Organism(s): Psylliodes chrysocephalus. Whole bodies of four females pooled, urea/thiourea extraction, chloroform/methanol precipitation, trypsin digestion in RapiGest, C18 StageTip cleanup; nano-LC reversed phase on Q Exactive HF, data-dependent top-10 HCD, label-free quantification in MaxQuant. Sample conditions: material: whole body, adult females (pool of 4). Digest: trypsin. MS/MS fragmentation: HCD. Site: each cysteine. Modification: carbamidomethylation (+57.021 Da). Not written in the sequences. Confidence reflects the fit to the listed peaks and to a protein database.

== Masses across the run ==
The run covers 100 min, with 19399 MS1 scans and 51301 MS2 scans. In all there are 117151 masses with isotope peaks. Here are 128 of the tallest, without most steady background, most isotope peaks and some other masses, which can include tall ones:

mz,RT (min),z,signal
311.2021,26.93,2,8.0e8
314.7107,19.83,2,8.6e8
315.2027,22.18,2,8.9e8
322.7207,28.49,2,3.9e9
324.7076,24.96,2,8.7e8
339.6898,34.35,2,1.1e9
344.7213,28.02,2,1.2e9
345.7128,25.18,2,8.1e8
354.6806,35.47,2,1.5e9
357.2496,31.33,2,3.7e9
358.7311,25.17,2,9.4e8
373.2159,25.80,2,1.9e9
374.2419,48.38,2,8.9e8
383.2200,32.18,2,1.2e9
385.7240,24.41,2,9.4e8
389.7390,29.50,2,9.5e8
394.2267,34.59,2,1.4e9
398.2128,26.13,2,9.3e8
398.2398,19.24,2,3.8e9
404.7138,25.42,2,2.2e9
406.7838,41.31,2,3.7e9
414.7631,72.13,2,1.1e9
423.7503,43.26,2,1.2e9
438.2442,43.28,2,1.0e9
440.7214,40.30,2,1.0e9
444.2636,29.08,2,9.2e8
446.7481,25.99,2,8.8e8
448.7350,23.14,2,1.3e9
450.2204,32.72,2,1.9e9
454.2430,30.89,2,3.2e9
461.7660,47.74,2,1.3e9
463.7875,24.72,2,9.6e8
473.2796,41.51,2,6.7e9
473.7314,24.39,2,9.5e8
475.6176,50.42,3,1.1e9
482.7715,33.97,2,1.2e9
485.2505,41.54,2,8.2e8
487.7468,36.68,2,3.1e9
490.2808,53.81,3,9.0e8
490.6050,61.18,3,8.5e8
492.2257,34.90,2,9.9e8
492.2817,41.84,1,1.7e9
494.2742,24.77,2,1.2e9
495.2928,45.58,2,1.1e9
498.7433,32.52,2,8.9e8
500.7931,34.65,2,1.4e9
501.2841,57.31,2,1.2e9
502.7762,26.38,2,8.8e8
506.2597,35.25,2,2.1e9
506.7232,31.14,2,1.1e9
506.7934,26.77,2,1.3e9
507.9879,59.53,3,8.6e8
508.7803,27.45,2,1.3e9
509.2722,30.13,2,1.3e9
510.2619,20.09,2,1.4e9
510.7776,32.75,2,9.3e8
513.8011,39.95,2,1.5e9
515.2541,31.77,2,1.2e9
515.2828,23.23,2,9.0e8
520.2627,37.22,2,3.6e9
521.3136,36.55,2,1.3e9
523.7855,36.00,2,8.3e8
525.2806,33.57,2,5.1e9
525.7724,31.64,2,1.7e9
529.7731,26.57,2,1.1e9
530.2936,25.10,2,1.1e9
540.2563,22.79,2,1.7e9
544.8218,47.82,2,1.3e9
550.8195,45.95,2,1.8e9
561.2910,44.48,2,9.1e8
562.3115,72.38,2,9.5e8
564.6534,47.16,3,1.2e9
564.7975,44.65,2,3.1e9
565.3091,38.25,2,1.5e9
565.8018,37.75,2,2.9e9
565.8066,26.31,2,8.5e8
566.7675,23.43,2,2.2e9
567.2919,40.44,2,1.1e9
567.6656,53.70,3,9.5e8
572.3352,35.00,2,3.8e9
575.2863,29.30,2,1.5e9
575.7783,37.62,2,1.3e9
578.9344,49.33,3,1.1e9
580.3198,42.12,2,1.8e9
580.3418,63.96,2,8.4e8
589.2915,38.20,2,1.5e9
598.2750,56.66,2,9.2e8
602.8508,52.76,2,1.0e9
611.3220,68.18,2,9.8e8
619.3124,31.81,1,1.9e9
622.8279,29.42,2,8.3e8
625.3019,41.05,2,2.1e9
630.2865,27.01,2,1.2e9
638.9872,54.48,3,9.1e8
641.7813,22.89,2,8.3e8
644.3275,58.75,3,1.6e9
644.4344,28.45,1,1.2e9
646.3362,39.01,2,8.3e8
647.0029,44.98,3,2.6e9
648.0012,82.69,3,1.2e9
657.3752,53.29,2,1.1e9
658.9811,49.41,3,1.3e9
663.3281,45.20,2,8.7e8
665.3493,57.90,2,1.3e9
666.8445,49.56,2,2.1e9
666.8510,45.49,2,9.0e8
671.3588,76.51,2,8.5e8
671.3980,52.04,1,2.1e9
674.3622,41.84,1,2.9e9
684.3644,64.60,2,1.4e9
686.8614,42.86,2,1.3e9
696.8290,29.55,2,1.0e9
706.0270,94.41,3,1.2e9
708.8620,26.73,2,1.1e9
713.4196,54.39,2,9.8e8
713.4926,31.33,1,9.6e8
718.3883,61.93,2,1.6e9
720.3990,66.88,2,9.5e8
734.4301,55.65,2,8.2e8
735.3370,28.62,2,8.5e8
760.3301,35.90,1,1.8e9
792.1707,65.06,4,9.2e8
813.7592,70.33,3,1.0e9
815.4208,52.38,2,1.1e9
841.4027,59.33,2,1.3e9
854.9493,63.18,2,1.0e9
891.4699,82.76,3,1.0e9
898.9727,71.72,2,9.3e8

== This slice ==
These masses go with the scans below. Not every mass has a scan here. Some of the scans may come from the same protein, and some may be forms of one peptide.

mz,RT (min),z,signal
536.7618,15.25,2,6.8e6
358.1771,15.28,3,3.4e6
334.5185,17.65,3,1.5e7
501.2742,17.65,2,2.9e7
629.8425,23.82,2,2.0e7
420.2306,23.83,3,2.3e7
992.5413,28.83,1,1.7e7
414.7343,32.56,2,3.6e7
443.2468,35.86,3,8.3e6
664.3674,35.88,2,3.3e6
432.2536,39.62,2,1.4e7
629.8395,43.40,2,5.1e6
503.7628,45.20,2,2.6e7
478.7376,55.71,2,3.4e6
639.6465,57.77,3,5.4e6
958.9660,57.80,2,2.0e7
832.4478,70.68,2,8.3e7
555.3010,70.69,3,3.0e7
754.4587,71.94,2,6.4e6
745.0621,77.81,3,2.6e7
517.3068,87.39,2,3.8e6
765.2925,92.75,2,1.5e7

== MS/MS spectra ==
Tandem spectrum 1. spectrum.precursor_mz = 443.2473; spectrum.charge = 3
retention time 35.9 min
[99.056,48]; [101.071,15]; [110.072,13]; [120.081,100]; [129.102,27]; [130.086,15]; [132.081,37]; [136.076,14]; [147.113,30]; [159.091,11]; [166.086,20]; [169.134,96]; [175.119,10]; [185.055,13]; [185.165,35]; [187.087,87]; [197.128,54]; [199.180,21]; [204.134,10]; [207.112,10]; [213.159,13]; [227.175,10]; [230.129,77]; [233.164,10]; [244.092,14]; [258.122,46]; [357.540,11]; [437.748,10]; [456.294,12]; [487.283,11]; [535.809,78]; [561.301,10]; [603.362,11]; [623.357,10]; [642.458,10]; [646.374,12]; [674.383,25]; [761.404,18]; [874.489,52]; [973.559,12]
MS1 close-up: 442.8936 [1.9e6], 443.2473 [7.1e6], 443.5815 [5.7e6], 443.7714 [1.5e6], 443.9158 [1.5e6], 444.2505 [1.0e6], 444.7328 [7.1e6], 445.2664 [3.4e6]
Peptide matches:
- AWPVIDKELEK (0.99)
Source protein: Thioredoxin domain-containing protein 17 (PSYICH_LOCUS2446, A0A9P0G9C1)
Identified fragments: y1-H2O at 129.102 | y1-NH3 at 130.086 | y1 at 147.113 | imm(W) at 159.091 | a2 at 230.129 | b2 at 258.122 | y9+++ at 357.540 | y7++ at 437.748 | y8++ at 487.283 | y9++ at 535.809 | y5 at 646.374 | y6 at 761.404 | y7 at 874.489 | y8 at 973.559

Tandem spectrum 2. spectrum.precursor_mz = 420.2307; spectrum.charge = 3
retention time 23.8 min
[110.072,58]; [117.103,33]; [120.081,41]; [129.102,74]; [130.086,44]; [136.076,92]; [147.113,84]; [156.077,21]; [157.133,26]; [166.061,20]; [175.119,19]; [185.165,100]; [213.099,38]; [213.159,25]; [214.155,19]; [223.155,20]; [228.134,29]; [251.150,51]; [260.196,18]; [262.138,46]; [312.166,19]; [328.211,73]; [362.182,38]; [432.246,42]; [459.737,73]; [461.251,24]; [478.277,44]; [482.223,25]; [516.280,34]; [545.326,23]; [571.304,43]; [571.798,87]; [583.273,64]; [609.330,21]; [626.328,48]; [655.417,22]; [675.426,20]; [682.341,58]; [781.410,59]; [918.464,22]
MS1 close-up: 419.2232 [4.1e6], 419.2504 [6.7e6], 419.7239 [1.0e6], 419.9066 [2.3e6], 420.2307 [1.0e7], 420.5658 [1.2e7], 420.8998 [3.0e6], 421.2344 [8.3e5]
Peptide matches:
- VQLHVVTGYDK (0.99)
Source protein: Thioredoxin domain-containing protein 17 (PSYICH_LOCUS2446, A0A9P0G9C1)
Identified fragments: imm(H) at 110.072 | y1-H2O at 129.102 | y1-NH3 at 130.086 | imm(Y) at 136.076 | y1 at 147.113 | int LH-CO at 223.155 | b2 at 228.134 | int LH at 251.150 | y2 at 262.138 | y8++ at 459.737 | b4-NH3 at 461.251 | b4 at 478.277 | y4 at 482.223 | y9++ at 516.280 | y10-H2O++ at 571.304 | y10-NH3++ at 571.798 | y5 at 583.273 | y6 at 682.341 | y7 at 781.410 | y8 at 918.464

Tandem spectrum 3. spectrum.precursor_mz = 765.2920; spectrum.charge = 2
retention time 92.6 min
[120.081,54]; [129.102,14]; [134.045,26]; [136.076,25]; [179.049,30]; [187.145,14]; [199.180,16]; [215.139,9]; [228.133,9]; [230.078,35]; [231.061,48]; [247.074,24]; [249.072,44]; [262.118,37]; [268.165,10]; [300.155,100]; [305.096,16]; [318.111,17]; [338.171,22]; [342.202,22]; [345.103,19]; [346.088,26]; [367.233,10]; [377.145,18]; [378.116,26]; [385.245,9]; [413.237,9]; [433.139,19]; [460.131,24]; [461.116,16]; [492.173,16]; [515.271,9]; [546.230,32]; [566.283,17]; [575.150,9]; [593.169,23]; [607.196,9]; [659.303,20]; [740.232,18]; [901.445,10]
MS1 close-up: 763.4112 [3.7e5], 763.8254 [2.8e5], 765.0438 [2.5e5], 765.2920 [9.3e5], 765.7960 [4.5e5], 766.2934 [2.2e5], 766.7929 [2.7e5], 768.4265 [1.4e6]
Peptide matches:
- ADLIDMMFNDDDD (0.98)
Source protein: Thioredoxin domain-containing protein 17 (PSYICH_LOCUS2446, A0A9P0G9C1)
Identified fragments: imm(F) at 120.081 | y1 at 134.045 | int ND at 230.078 | y2-H2O at 231.061 | int DM at 247.074 | y2 at 249.072 | int FN at 262.118 | b3 at 300.155 | int DLI at 342.202 | int NDD at 345.103 | y3-H2O at 346.088 | int FND at 377.145 | int DMM at 378.116 | a4 at 385.245 | b4 at 413.237 | int NDDD at 460.131 | y4-H2O at 461.116 | int FNDD at 492.173 | y5-H2O at 575.150 | y5 at 593.169 | b6 at 659.303 | y6 at 740.232

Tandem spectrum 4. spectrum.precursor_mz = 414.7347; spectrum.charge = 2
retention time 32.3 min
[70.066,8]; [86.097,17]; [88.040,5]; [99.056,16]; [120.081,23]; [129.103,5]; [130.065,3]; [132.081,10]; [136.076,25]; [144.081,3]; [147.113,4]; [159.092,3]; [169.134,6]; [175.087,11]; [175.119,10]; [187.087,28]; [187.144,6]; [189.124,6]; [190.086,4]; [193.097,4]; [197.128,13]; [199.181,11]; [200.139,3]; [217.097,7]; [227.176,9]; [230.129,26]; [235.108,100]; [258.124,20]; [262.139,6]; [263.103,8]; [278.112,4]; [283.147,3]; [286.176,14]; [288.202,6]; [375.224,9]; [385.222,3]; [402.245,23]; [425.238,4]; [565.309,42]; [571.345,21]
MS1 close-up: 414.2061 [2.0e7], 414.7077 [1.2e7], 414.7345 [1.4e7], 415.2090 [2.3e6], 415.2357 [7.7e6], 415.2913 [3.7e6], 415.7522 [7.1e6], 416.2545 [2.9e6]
Peptide matches:
- AWPVIDK (0.45)
Source protein: Thioredoxin domain-containing protein 17 (PSYICH_LOCUS2446, A0A9P0G9C1), if the peptide is right
Identified fragments: imm(P) at 70.066 | imm(L/I) at 86.097 | imm(D) at 88.040 | y1-H2O at 129.103 | y1 at 147.113 | imm(W) at 159.092 | a2 at 230.129 | b2 at 258.124 | y2 at 262.139 | y5++ at 286.176 | y3 at 375.224 | int PVID at 425.238 | y5 at 571.345

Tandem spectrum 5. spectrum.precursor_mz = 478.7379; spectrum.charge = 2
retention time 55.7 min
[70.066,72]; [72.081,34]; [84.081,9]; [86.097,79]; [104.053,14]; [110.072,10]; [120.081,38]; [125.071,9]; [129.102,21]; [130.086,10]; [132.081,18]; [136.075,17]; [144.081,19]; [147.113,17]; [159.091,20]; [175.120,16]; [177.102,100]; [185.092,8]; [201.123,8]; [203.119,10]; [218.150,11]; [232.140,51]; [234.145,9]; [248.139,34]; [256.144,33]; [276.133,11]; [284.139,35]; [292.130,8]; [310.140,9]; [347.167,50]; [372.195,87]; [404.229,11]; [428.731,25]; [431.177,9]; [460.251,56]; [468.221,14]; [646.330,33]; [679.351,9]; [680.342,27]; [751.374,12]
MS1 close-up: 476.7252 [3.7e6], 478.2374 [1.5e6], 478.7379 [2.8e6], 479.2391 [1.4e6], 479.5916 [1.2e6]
Peptide matches:
- M(+15.99)KFEWAK with an M+1 precursor (0.75)
Source protein: Small ribosomal subunit protein mS38 (PSYICH_LOCUS258, A0A9P0G7P7), if the peptide is right
Identified fragments: imm(K-NH3) at 84.081 | imm(M) at 104.053 | imm(F) at 120.081 | y1-H2O at 129.102 | y1-NH3 at 130.086 | y1 at 147.113 | imm(W) at 159.091 | y2-NH3 at 201.123 | y2 at 218.150 | y3 at 404.229 | y5 at 680.342

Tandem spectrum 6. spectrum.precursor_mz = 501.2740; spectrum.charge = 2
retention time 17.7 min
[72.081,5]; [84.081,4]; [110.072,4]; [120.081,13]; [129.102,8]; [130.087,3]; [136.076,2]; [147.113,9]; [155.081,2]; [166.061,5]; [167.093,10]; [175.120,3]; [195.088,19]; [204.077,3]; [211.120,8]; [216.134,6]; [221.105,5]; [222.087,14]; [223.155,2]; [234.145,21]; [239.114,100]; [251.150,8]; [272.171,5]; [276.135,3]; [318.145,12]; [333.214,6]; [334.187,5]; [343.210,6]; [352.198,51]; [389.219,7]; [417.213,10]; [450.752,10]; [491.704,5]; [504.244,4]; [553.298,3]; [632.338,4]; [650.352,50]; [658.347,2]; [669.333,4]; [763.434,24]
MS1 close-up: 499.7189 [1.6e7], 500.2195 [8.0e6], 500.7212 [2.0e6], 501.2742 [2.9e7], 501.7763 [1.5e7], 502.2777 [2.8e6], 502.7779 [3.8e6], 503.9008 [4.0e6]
Peptide matches:
- THLPGYVSK (0.99)
Source protein: Peroxiredoxin-5 (PSYICH_LOCUS14510, A0A9P0D5G5)
Identified fragments: imm(V) at 72.081 | imm(K-NH3) at 84.081 | imm(H) at 110.072 | y1-H2O at 129.102 | y1-NH3 at 130.087 | imm(Y) at 136.076 | y1 at 147.113 | int PG at 155.081 | a2 at 211.120 | y2-H2O at 216.134 | b2-H2O at 221.105 | int HL-CO at 223.155 | y2 at 234.145 | b2 at 239.114 | int HL at 251.150 | int PGY at 318.145 | y3 at 333.214 | b3-H2O at 334.187 | b3 at 352.198 | int PGYV at 417.213 | y8++ at 450.752 | int PGYVS at 504.244 | y5 at 553.298 | y6-H2O at 632.338 | y6 at 650.352 | b6 at 669.333 | y7 at 763.434

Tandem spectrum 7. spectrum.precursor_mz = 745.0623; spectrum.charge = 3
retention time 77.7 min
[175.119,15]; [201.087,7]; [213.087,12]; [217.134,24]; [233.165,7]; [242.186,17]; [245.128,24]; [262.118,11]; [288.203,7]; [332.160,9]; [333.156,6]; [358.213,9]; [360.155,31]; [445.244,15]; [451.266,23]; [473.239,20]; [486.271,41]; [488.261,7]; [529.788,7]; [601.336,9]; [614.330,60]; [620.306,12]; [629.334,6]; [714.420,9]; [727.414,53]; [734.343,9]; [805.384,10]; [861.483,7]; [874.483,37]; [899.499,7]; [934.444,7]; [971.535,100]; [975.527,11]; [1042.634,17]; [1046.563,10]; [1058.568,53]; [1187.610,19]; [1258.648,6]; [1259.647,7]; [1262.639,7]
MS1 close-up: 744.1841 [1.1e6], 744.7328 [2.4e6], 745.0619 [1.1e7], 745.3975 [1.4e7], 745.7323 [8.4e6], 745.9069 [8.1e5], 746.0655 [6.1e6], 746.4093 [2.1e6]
Peptide matches: none found

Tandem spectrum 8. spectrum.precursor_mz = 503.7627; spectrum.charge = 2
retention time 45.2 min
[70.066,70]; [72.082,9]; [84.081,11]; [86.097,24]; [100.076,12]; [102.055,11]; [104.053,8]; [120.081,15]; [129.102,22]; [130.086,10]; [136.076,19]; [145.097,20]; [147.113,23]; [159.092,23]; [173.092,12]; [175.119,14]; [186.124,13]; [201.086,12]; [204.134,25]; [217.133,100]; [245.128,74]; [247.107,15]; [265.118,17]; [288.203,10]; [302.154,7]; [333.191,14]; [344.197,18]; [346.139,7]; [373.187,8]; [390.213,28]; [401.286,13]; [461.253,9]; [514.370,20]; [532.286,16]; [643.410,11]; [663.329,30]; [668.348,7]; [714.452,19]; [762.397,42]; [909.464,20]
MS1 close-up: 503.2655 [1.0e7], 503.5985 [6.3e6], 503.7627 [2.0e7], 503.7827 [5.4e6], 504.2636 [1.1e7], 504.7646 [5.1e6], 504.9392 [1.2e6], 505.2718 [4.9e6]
Peptide matches:
- PFVMAAWGK (0.99)
Source protein: Peroxiredoxin-5 (PSYICH_LOCUS14510, A0A9P0D5G5)
Identified fragments: imm(P) at 70.066 | imm(V) at 72.082 | imm(K-NH3) at 84.081 | imm(M) at 104.053 | imm(F) at 120.081 | y1-H2O at 129.102 | y1-NH3 at 130.086 | y1 at 147.113 | imm(W) at 159.092 | y2-H2O at 186.124 | y2 at 204.134 | a2 at 217.133 | b2 at 245.128 | int VMA at 302.154 | b3 at 344.197 | y3-NH3 at 373.187 | y3 at 390.213 | y4 at 461.253 | y5 at 532.286 | y6 at 663.329 | y7 at 762.397 | y8 at 909.464

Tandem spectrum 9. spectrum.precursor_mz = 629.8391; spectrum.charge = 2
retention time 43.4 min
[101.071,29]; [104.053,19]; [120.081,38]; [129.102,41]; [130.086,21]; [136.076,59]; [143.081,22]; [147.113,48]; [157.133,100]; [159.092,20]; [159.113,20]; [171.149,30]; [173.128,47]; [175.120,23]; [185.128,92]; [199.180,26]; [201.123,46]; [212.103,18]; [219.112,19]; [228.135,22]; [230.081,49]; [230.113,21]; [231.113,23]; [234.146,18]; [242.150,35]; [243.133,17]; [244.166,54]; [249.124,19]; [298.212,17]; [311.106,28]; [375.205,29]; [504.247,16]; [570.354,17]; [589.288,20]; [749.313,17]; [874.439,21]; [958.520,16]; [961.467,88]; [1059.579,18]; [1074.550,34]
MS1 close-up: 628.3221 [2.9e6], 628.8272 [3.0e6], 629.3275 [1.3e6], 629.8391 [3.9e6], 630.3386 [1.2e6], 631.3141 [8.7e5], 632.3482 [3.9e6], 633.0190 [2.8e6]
Peptide matches:
- ALISEQIEMPK (0.99)
Source protein: Small ribosomal subunit protein mS38 (PSYICH_LOCUS258, A0A9P0G7P7)
Identified fragments: imm(Q) at 101.071 | imm(M) at 104.053 | y1-H2O at 129.102 | y1-NH3 at 130.086 | y1 at 147.113 | a2 at 157.133 | int IS-CO at 173.128 | b2 at 185.128 | int IS at 201.123 | int QI at 242.150 | int IE at 243.133 | y2 at 244.166 | b3 at 298.212 | y3 at 375.205 | y4 at 504.247 | y7 at 874.439 | y8 at 961.467 | y9 at 1074.550

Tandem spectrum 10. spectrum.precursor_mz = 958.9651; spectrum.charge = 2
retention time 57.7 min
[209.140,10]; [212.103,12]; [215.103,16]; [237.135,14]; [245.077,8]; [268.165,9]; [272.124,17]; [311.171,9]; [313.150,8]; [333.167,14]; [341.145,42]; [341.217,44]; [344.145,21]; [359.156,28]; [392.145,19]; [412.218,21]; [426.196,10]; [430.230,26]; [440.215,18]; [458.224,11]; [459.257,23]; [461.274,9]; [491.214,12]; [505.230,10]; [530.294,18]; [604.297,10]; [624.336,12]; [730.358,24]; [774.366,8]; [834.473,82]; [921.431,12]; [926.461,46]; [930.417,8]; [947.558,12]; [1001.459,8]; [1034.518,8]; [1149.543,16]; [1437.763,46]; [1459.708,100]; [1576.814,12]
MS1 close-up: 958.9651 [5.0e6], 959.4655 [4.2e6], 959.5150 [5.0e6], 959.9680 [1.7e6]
Peptide matches:
- VGDSVPNVDLFEDAPTNK (0.99)
Source protein: Peroxiredoxin-5 (PSYICH_LOCUS14510, A0A9P0D5G5)
Identified fragments: b3 at 272.124 | int VPN at 311.171 | int PTN at 313.150 | b4-H2O at 341.145 | b4 at 359.156 | int FED at 392.145 | int PNVD at 426.196 | a5 at 430.230 | b5-H2O at 440.215 | b5 at 458.224 | y4 at 459.257 | int DLFE at 505.230 | y5 at 530.294 | y13++ at 730.358 | y7 at 774.366 | y8 at 921.431 | y9 at 1034.518 | y10 at 1149.543 | y13 at 1459.708

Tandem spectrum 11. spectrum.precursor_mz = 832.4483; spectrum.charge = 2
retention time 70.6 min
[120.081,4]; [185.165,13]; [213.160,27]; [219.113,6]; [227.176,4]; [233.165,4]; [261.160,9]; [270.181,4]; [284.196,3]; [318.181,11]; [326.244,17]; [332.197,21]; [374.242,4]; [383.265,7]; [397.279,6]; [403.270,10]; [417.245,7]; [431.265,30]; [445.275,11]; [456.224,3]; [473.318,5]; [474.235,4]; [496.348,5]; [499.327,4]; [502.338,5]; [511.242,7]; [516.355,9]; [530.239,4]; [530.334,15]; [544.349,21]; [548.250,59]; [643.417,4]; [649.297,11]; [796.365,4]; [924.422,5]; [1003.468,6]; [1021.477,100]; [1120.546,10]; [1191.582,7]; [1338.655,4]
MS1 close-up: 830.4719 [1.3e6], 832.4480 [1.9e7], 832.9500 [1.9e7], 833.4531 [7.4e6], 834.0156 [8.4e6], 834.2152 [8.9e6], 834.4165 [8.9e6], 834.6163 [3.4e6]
Peptide matches:
- VILFAVPGAFTPGCSK (0.99)
Source protein: Peroxiredoxin-5 (PSYICH_LOCUS14510, A0A9P0D5G5)
Identified fragments: imm(F) at 120.081 | a2 at 185.165 | b2 at 213.160 | int FA at 219.113 | int IL at 227.176 | int LF-CO at 233.165 | int LF at 261.160 | int FAV at 318.181 | b3 at 326.244 | int LFA at 332.197 | int ILF at 374.242 | int LFAV at 431.265 | int PGAFT at 474.235 | y10++ at 511.242 | a5 at 516.355 | y5-H2O at 530.239 | b5 at 544.349 | y5 at 548.250 | b6 at 643.417 | y6 at 649.297 | y7 at 796.365 | y9 at 924.422 | y10-H2O at 1003.468 | y10 at 1021.477 | y11 at 1120.546 | y12 at 1191.582 | y13 at 1338.655

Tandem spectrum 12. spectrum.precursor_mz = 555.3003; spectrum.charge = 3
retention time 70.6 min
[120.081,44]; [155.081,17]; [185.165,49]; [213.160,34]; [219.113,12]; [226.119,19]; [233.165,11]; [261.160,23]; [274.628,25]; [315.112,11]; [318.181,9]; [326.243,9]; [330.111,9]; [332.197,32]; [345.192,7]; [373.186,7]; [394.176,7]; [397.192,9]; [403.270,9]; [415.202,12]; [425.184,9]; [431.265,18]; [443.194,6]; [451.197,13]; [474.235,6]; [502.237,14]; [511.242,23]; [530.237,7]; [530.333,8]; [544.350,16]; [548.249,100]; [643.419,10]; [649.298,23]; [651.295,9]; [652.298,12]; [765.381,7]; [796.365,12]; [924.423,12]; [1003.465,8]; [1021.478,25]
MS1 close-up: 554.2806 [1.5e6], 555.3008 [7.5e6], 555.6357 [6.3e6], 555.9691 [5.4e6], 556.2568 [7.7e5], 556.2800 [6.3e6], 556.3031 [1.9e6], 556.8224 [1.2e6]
Same neutral mass as scan 11, in a different charge state and at about the same time. Recurring here: scan 11's b5, b6, y5, y6, y7, y9, y10 and y10++.
Peptide matches:
- VILFAVPGAFTPGCSK (0.99)
Source protein: Peroxiredoxin-5 (PSYICH_LOCUS14510, A0A9P0D5G5)
Identified fragments: imm(F) at 120.081 | int PG at 155.081 | a2 at 185.165 | b2 at 213.160 | int FA at 219.113 | int PGA at 226.119 | int LF-CO at 233.165 | int LF at 261.160 | y5++ at 274.628 | int PGC at 315.112 | int FAV at 318.181 | b3 at 326.243 | int LFA at 332.197 | int PGAF at 373.186 | y3 at 394.176 | int LFAV at 431.265 | y4 at 451.197 | int PGAFT at 474.235 | y10-H2O++ at 502.237 | y10++ at 511.242 | y5-H2O at 530.237 | b5 at 544.350 | y5 at 548.249 | b6 at 643.419 | y6 at 649.298 | y7 at 796.365 | y9 at 924.423 | y10-H2O at 1003.465 | y10 at 1021.478

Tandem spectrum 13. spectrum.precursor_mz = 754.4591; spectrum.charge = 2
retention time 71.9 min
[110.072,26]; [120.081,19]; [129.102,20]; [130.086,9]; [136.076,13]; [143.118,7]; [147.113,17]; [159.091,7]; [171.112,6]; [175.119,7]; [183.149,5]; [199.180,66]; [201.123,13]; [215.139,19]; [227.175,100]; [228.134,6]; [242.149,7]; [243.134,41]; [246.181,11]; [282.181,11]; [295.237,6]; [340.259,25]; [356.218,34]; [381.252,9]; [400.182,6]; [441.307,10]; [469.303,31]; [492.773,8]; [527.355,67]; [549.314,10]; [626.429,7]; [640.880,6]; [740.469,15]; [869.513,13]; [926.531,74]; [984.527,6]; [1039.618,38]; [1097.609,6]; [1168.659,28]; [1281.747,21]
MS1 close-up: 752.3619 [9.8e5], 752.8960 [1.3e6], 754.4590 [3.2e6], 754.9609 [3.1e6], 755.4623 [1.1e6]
Peptide matches:
- LLLELGENVPALVK (0.99)
Source protein: Vacuolar protein sorting-associated protein 16 homolog (PSYICH_LOCUS10105, A0A9P0CZL6)
Identified fragments: y1-H2O at 129.102 | y1-NH3 at 130.086 | int LG-CO at 143.118 | y1 at 147.113 | int LG at 171.112 | a2 at 199.180 | int LE-CO at 215.139 | b2 at 227.175 | int LE at 243.134 | y2 at 246.181 | int PAL at 282.181 | b3 at 340.259 | int LLE at 356.218 | int VPAL at 381.252 | int GENV at 400.182 | a4 at 441.307 | b4 at 469.303 | y5 at 527.355 | y6 at 626.429 | y7 at 740.469 | y8 at 869.513 | y9 at 926.531 | y10 at 1039.618 | y11 at 1168.659 | y12 at 1281.747

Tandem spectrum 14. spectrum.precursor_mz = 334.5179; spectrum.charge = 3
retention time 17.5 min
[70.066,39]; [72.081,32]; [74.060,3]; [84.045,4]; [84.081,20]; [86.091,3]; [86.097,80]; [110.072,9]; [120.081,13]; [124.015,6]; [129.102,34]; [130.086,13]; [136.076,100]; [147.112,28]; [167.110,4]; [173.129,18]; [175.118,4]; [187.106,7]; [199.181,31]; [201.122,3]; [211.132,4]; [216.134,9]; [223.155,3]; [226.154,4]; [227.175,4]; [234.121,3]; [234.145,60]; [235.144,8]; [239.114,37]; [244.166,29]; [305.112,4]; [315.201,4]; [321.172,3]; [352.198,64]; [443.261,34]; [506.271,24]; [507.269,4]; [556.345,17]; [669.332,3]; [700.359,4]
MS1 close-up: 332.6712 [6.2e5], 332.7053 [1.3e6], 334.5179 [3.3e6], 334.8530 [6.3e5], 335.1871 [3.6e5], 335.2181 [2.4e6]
Same neutral mass as scan 6, at another charge and at about the same time. The peaks in common include that scan's b2, b3, b6, y1 and y2.
Peptide matches:
- THLPGYVSK (0.99)
Source protein: Peroxiredoxin-5 (PSYICH_LOCUS14510, A0A9P0D5G5)
Identified fragments: imm(P) at 70.066 | imm(V) at 72.081 | y1++ at 74.060 | imm(K-NH3) at 84.081 | imm(L/I) at 86.097 | imm(H) at 110.072 | y1-H2O at 129.102 | y1-NH3 at 130.086 | imm(Y) at 136.076 | y1 at 147.112 | y3++ at 167.110 | int VS at 187.106 | y2-H2O at 216.134 | y2 at 234.145 | b2 at 239.114 | y3-H2O at 315.201 | b3 at 352.198 | b5 at 506.271 | b6 at 669.332

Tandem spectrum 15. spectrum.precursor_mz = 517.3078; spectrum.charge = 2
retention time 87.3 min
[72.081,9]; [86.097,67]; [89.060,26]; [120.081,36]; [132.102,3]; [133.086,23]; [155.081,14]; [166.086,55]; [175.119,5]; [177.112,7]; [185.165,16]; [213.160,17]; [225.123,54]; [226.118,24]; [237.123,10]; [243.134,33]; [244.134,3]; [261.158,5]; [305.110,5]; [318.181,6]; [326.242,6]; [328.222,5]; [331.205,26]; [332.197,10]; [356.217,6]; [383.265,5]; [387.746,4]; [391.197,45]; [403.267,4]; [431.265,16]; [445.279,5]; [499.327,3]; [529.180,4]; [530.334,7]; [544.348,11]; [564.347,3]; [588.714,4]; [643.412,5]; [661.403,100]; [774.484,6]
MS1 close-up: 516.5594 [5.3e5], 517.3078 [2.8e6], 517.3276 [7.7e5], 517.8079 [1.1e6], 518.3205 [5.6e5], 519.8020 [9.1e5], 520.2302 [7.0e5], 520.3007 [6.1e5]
Relative to scan 12, this peptide measures about 630.28 Da lighter. The peaks in common include that scan's b2, b3, b5 and b6. Moved by the same mass: that scan's y7 to 166.086 (y1 here), y10 to 391.197 (y4 here).
Peptide matches:
- VILFAVPGAF (0.99)
Source protein: Peroxiredoxin-5 (PSYICH_LOCUS14510, A0A9P0D5G5)
Identified fragments: imm(V) at 72.081 | imm(L/I) at 86.097 | imm(F) at 120.081 | int PG at 155.081 | y1 at 166.086 | a2 at 185.165 | b2 at 213.160 | int PGA at 226.118 | y2 at 237.123 | int LF at 261.158 | int FAV at 318.181 | b3 at 326.242 | int LFA at 332.197 | y4 at 391.197 | int LFAV at 431.265 | int ILFA at 445.279 | b5 at 544.348 | b6 at 643.412

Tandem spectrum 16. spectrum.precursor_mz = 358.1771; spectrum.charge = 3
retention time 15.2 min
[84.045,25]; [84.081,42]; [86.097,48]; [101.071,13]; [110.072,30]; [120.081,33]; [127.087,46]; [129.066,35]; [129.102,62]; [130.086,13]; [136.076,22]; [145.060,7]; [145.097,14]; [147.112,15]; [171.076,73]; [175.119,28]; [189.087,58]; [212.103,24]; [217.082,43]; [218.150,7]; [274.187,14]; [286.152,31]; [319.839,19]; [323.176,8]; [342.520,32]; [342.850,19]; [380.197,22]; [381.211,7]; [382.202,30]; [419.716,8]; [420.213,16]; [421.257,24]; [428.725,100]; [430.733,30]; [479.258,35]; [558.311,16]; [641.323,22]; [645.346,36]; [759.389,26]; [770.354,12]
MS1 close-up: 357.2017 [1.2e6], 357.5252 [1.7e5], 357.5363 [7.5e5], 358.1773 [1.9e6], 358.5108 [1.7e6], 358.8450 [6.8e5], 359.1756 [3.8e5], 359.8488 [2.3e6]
Peptide matches:
- TDPNSHFVR (0.99)
Source protein: Thioredoxin domain-containing protein 17 (PSYICH_LOCUS2446, A0A9P0G9C1)
Identified fragments: imm(H) at 110.072 | imm(F) at 120.081 | y1 at 175.119 | a2 at 189.087 | int PN at 212.103 | b2 at 217.082 | y2 at 274.187 | y7+++ at 286.152 | y5++ at 323.176 | y6++ at 380.197 | y7-H2O++ at 419.716 | y7-NH3++ at 420.213 | y3 at 421.257 | y7++ at 428.725 | y4 at 558.311 | y5 at 645.346 | y6 at 759.389

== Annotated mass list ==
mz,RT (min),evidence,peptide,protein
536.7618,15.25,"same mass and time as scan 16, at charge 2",TDPNSHFVR,Thioredoxin domain-containing protein 17 (A0A9P0G9C1)
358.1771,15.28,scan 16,TDPNSHFVR,Thioredoxin domain-containing protein 17 (A0A9P0G9C1)
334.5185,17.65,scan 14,THLPGYVSK,Peroxiredoxin-5 (A0A9P0D5G5)
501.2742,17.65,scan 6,THLPGYVSK,Peroxiredoxin-5 (A0A9P0D5G5)
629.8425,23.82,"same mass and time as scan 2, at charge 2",VQLHVVTGYDK,Thioredoxin domain-containing protein 17 (A0A9P0G9C1)
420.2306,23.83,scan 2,VQLHVVTGYDK,Thioredoxin domain-containing protein 17 (A0A9P0G9C1)
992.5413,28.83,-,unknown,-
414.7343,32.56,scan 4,AWPVIDK (only a guess),"Thioredoxin domain-containing protein 17 (A0A9P0G9C1), if the peptide is right"
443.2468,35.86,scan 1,AWPVIDKELEK,Thioredoxin domain-containing protein 17 (A0A9P0G9C1)
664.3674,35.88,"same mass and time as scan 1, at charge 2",AWPVIDKELEK,Thioredoxin domain-containing protein 17 (A0A9P0G9C1)
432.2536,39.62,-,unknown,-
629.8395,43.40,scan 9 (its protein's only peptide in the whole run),ALISEQIEMPK,Small ribosomal subunit protein mS38 (A0A9P0G7P7) (rests on one peptide)
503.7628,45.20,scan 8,PFVMAAWGK,Peroxiredoxin-5 (A0A9P0D5G5)
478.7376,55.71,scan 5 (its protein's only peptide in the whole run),M(+15.99)KFEWAK with an M+1 precursor (uncertain),"Small ribosomal subunit protein mS38 (A0A9P0G7P7), if the peptide is right (rests on one peptide)"
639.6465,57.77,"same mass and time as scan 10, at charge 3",VGDSVPNVDLFEDAPTNK,Peroxiredoxin-5 (A0A9P0D5G5)
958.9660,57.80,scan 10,VGDSVPNVDLFEDAPTNK,Peroxiredoxin-5 (A0A9P0D5G5)
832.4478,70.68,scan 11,VILFAVPGAFTPGCSK,Peroxiredoxin-5 (A0A9P0D5G5)
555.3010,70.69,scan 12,VILFAVPGAFTPGCSK,Peroxiredoxin-5 (A0A9P0D5G5)
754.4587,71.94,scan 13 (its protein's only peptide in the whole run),LLLELGENVPALVK,Vacuolar protein sorting-associated protein 16 homolog (A0A9P0CZL6) (rests on one peptide)
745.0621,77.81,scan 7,unknown,-
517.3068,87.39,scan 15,VILFAVPGAF,Peroxiredoxin-5 (A0A9P0D5G5)
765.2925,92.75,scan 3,ADLIDMMFNDDDD,Thioredoxin domain-containing protein 17 (A0A9P0G9C1)

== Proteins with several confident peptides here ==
- Scans 1, 2, 3 and 16: 4 peptides of Thioredoxin domain-containing protein 17 (PSYICH_LOCUS2446, A0A9P0G9C1). These scans cover residues 19-29, 66-85 and 132-144 of its 144 residues. Scan 4 may belong here too.
- Scans 6, 8, 10, 11, 12, 14 and 15: 5 peptides of Peroxiredoxin-5 (PSYICH_LOCUS14510, A0A9P0D5G5). These scans cover residues 36-53, 65-89 and 109-117 of its 187 residues.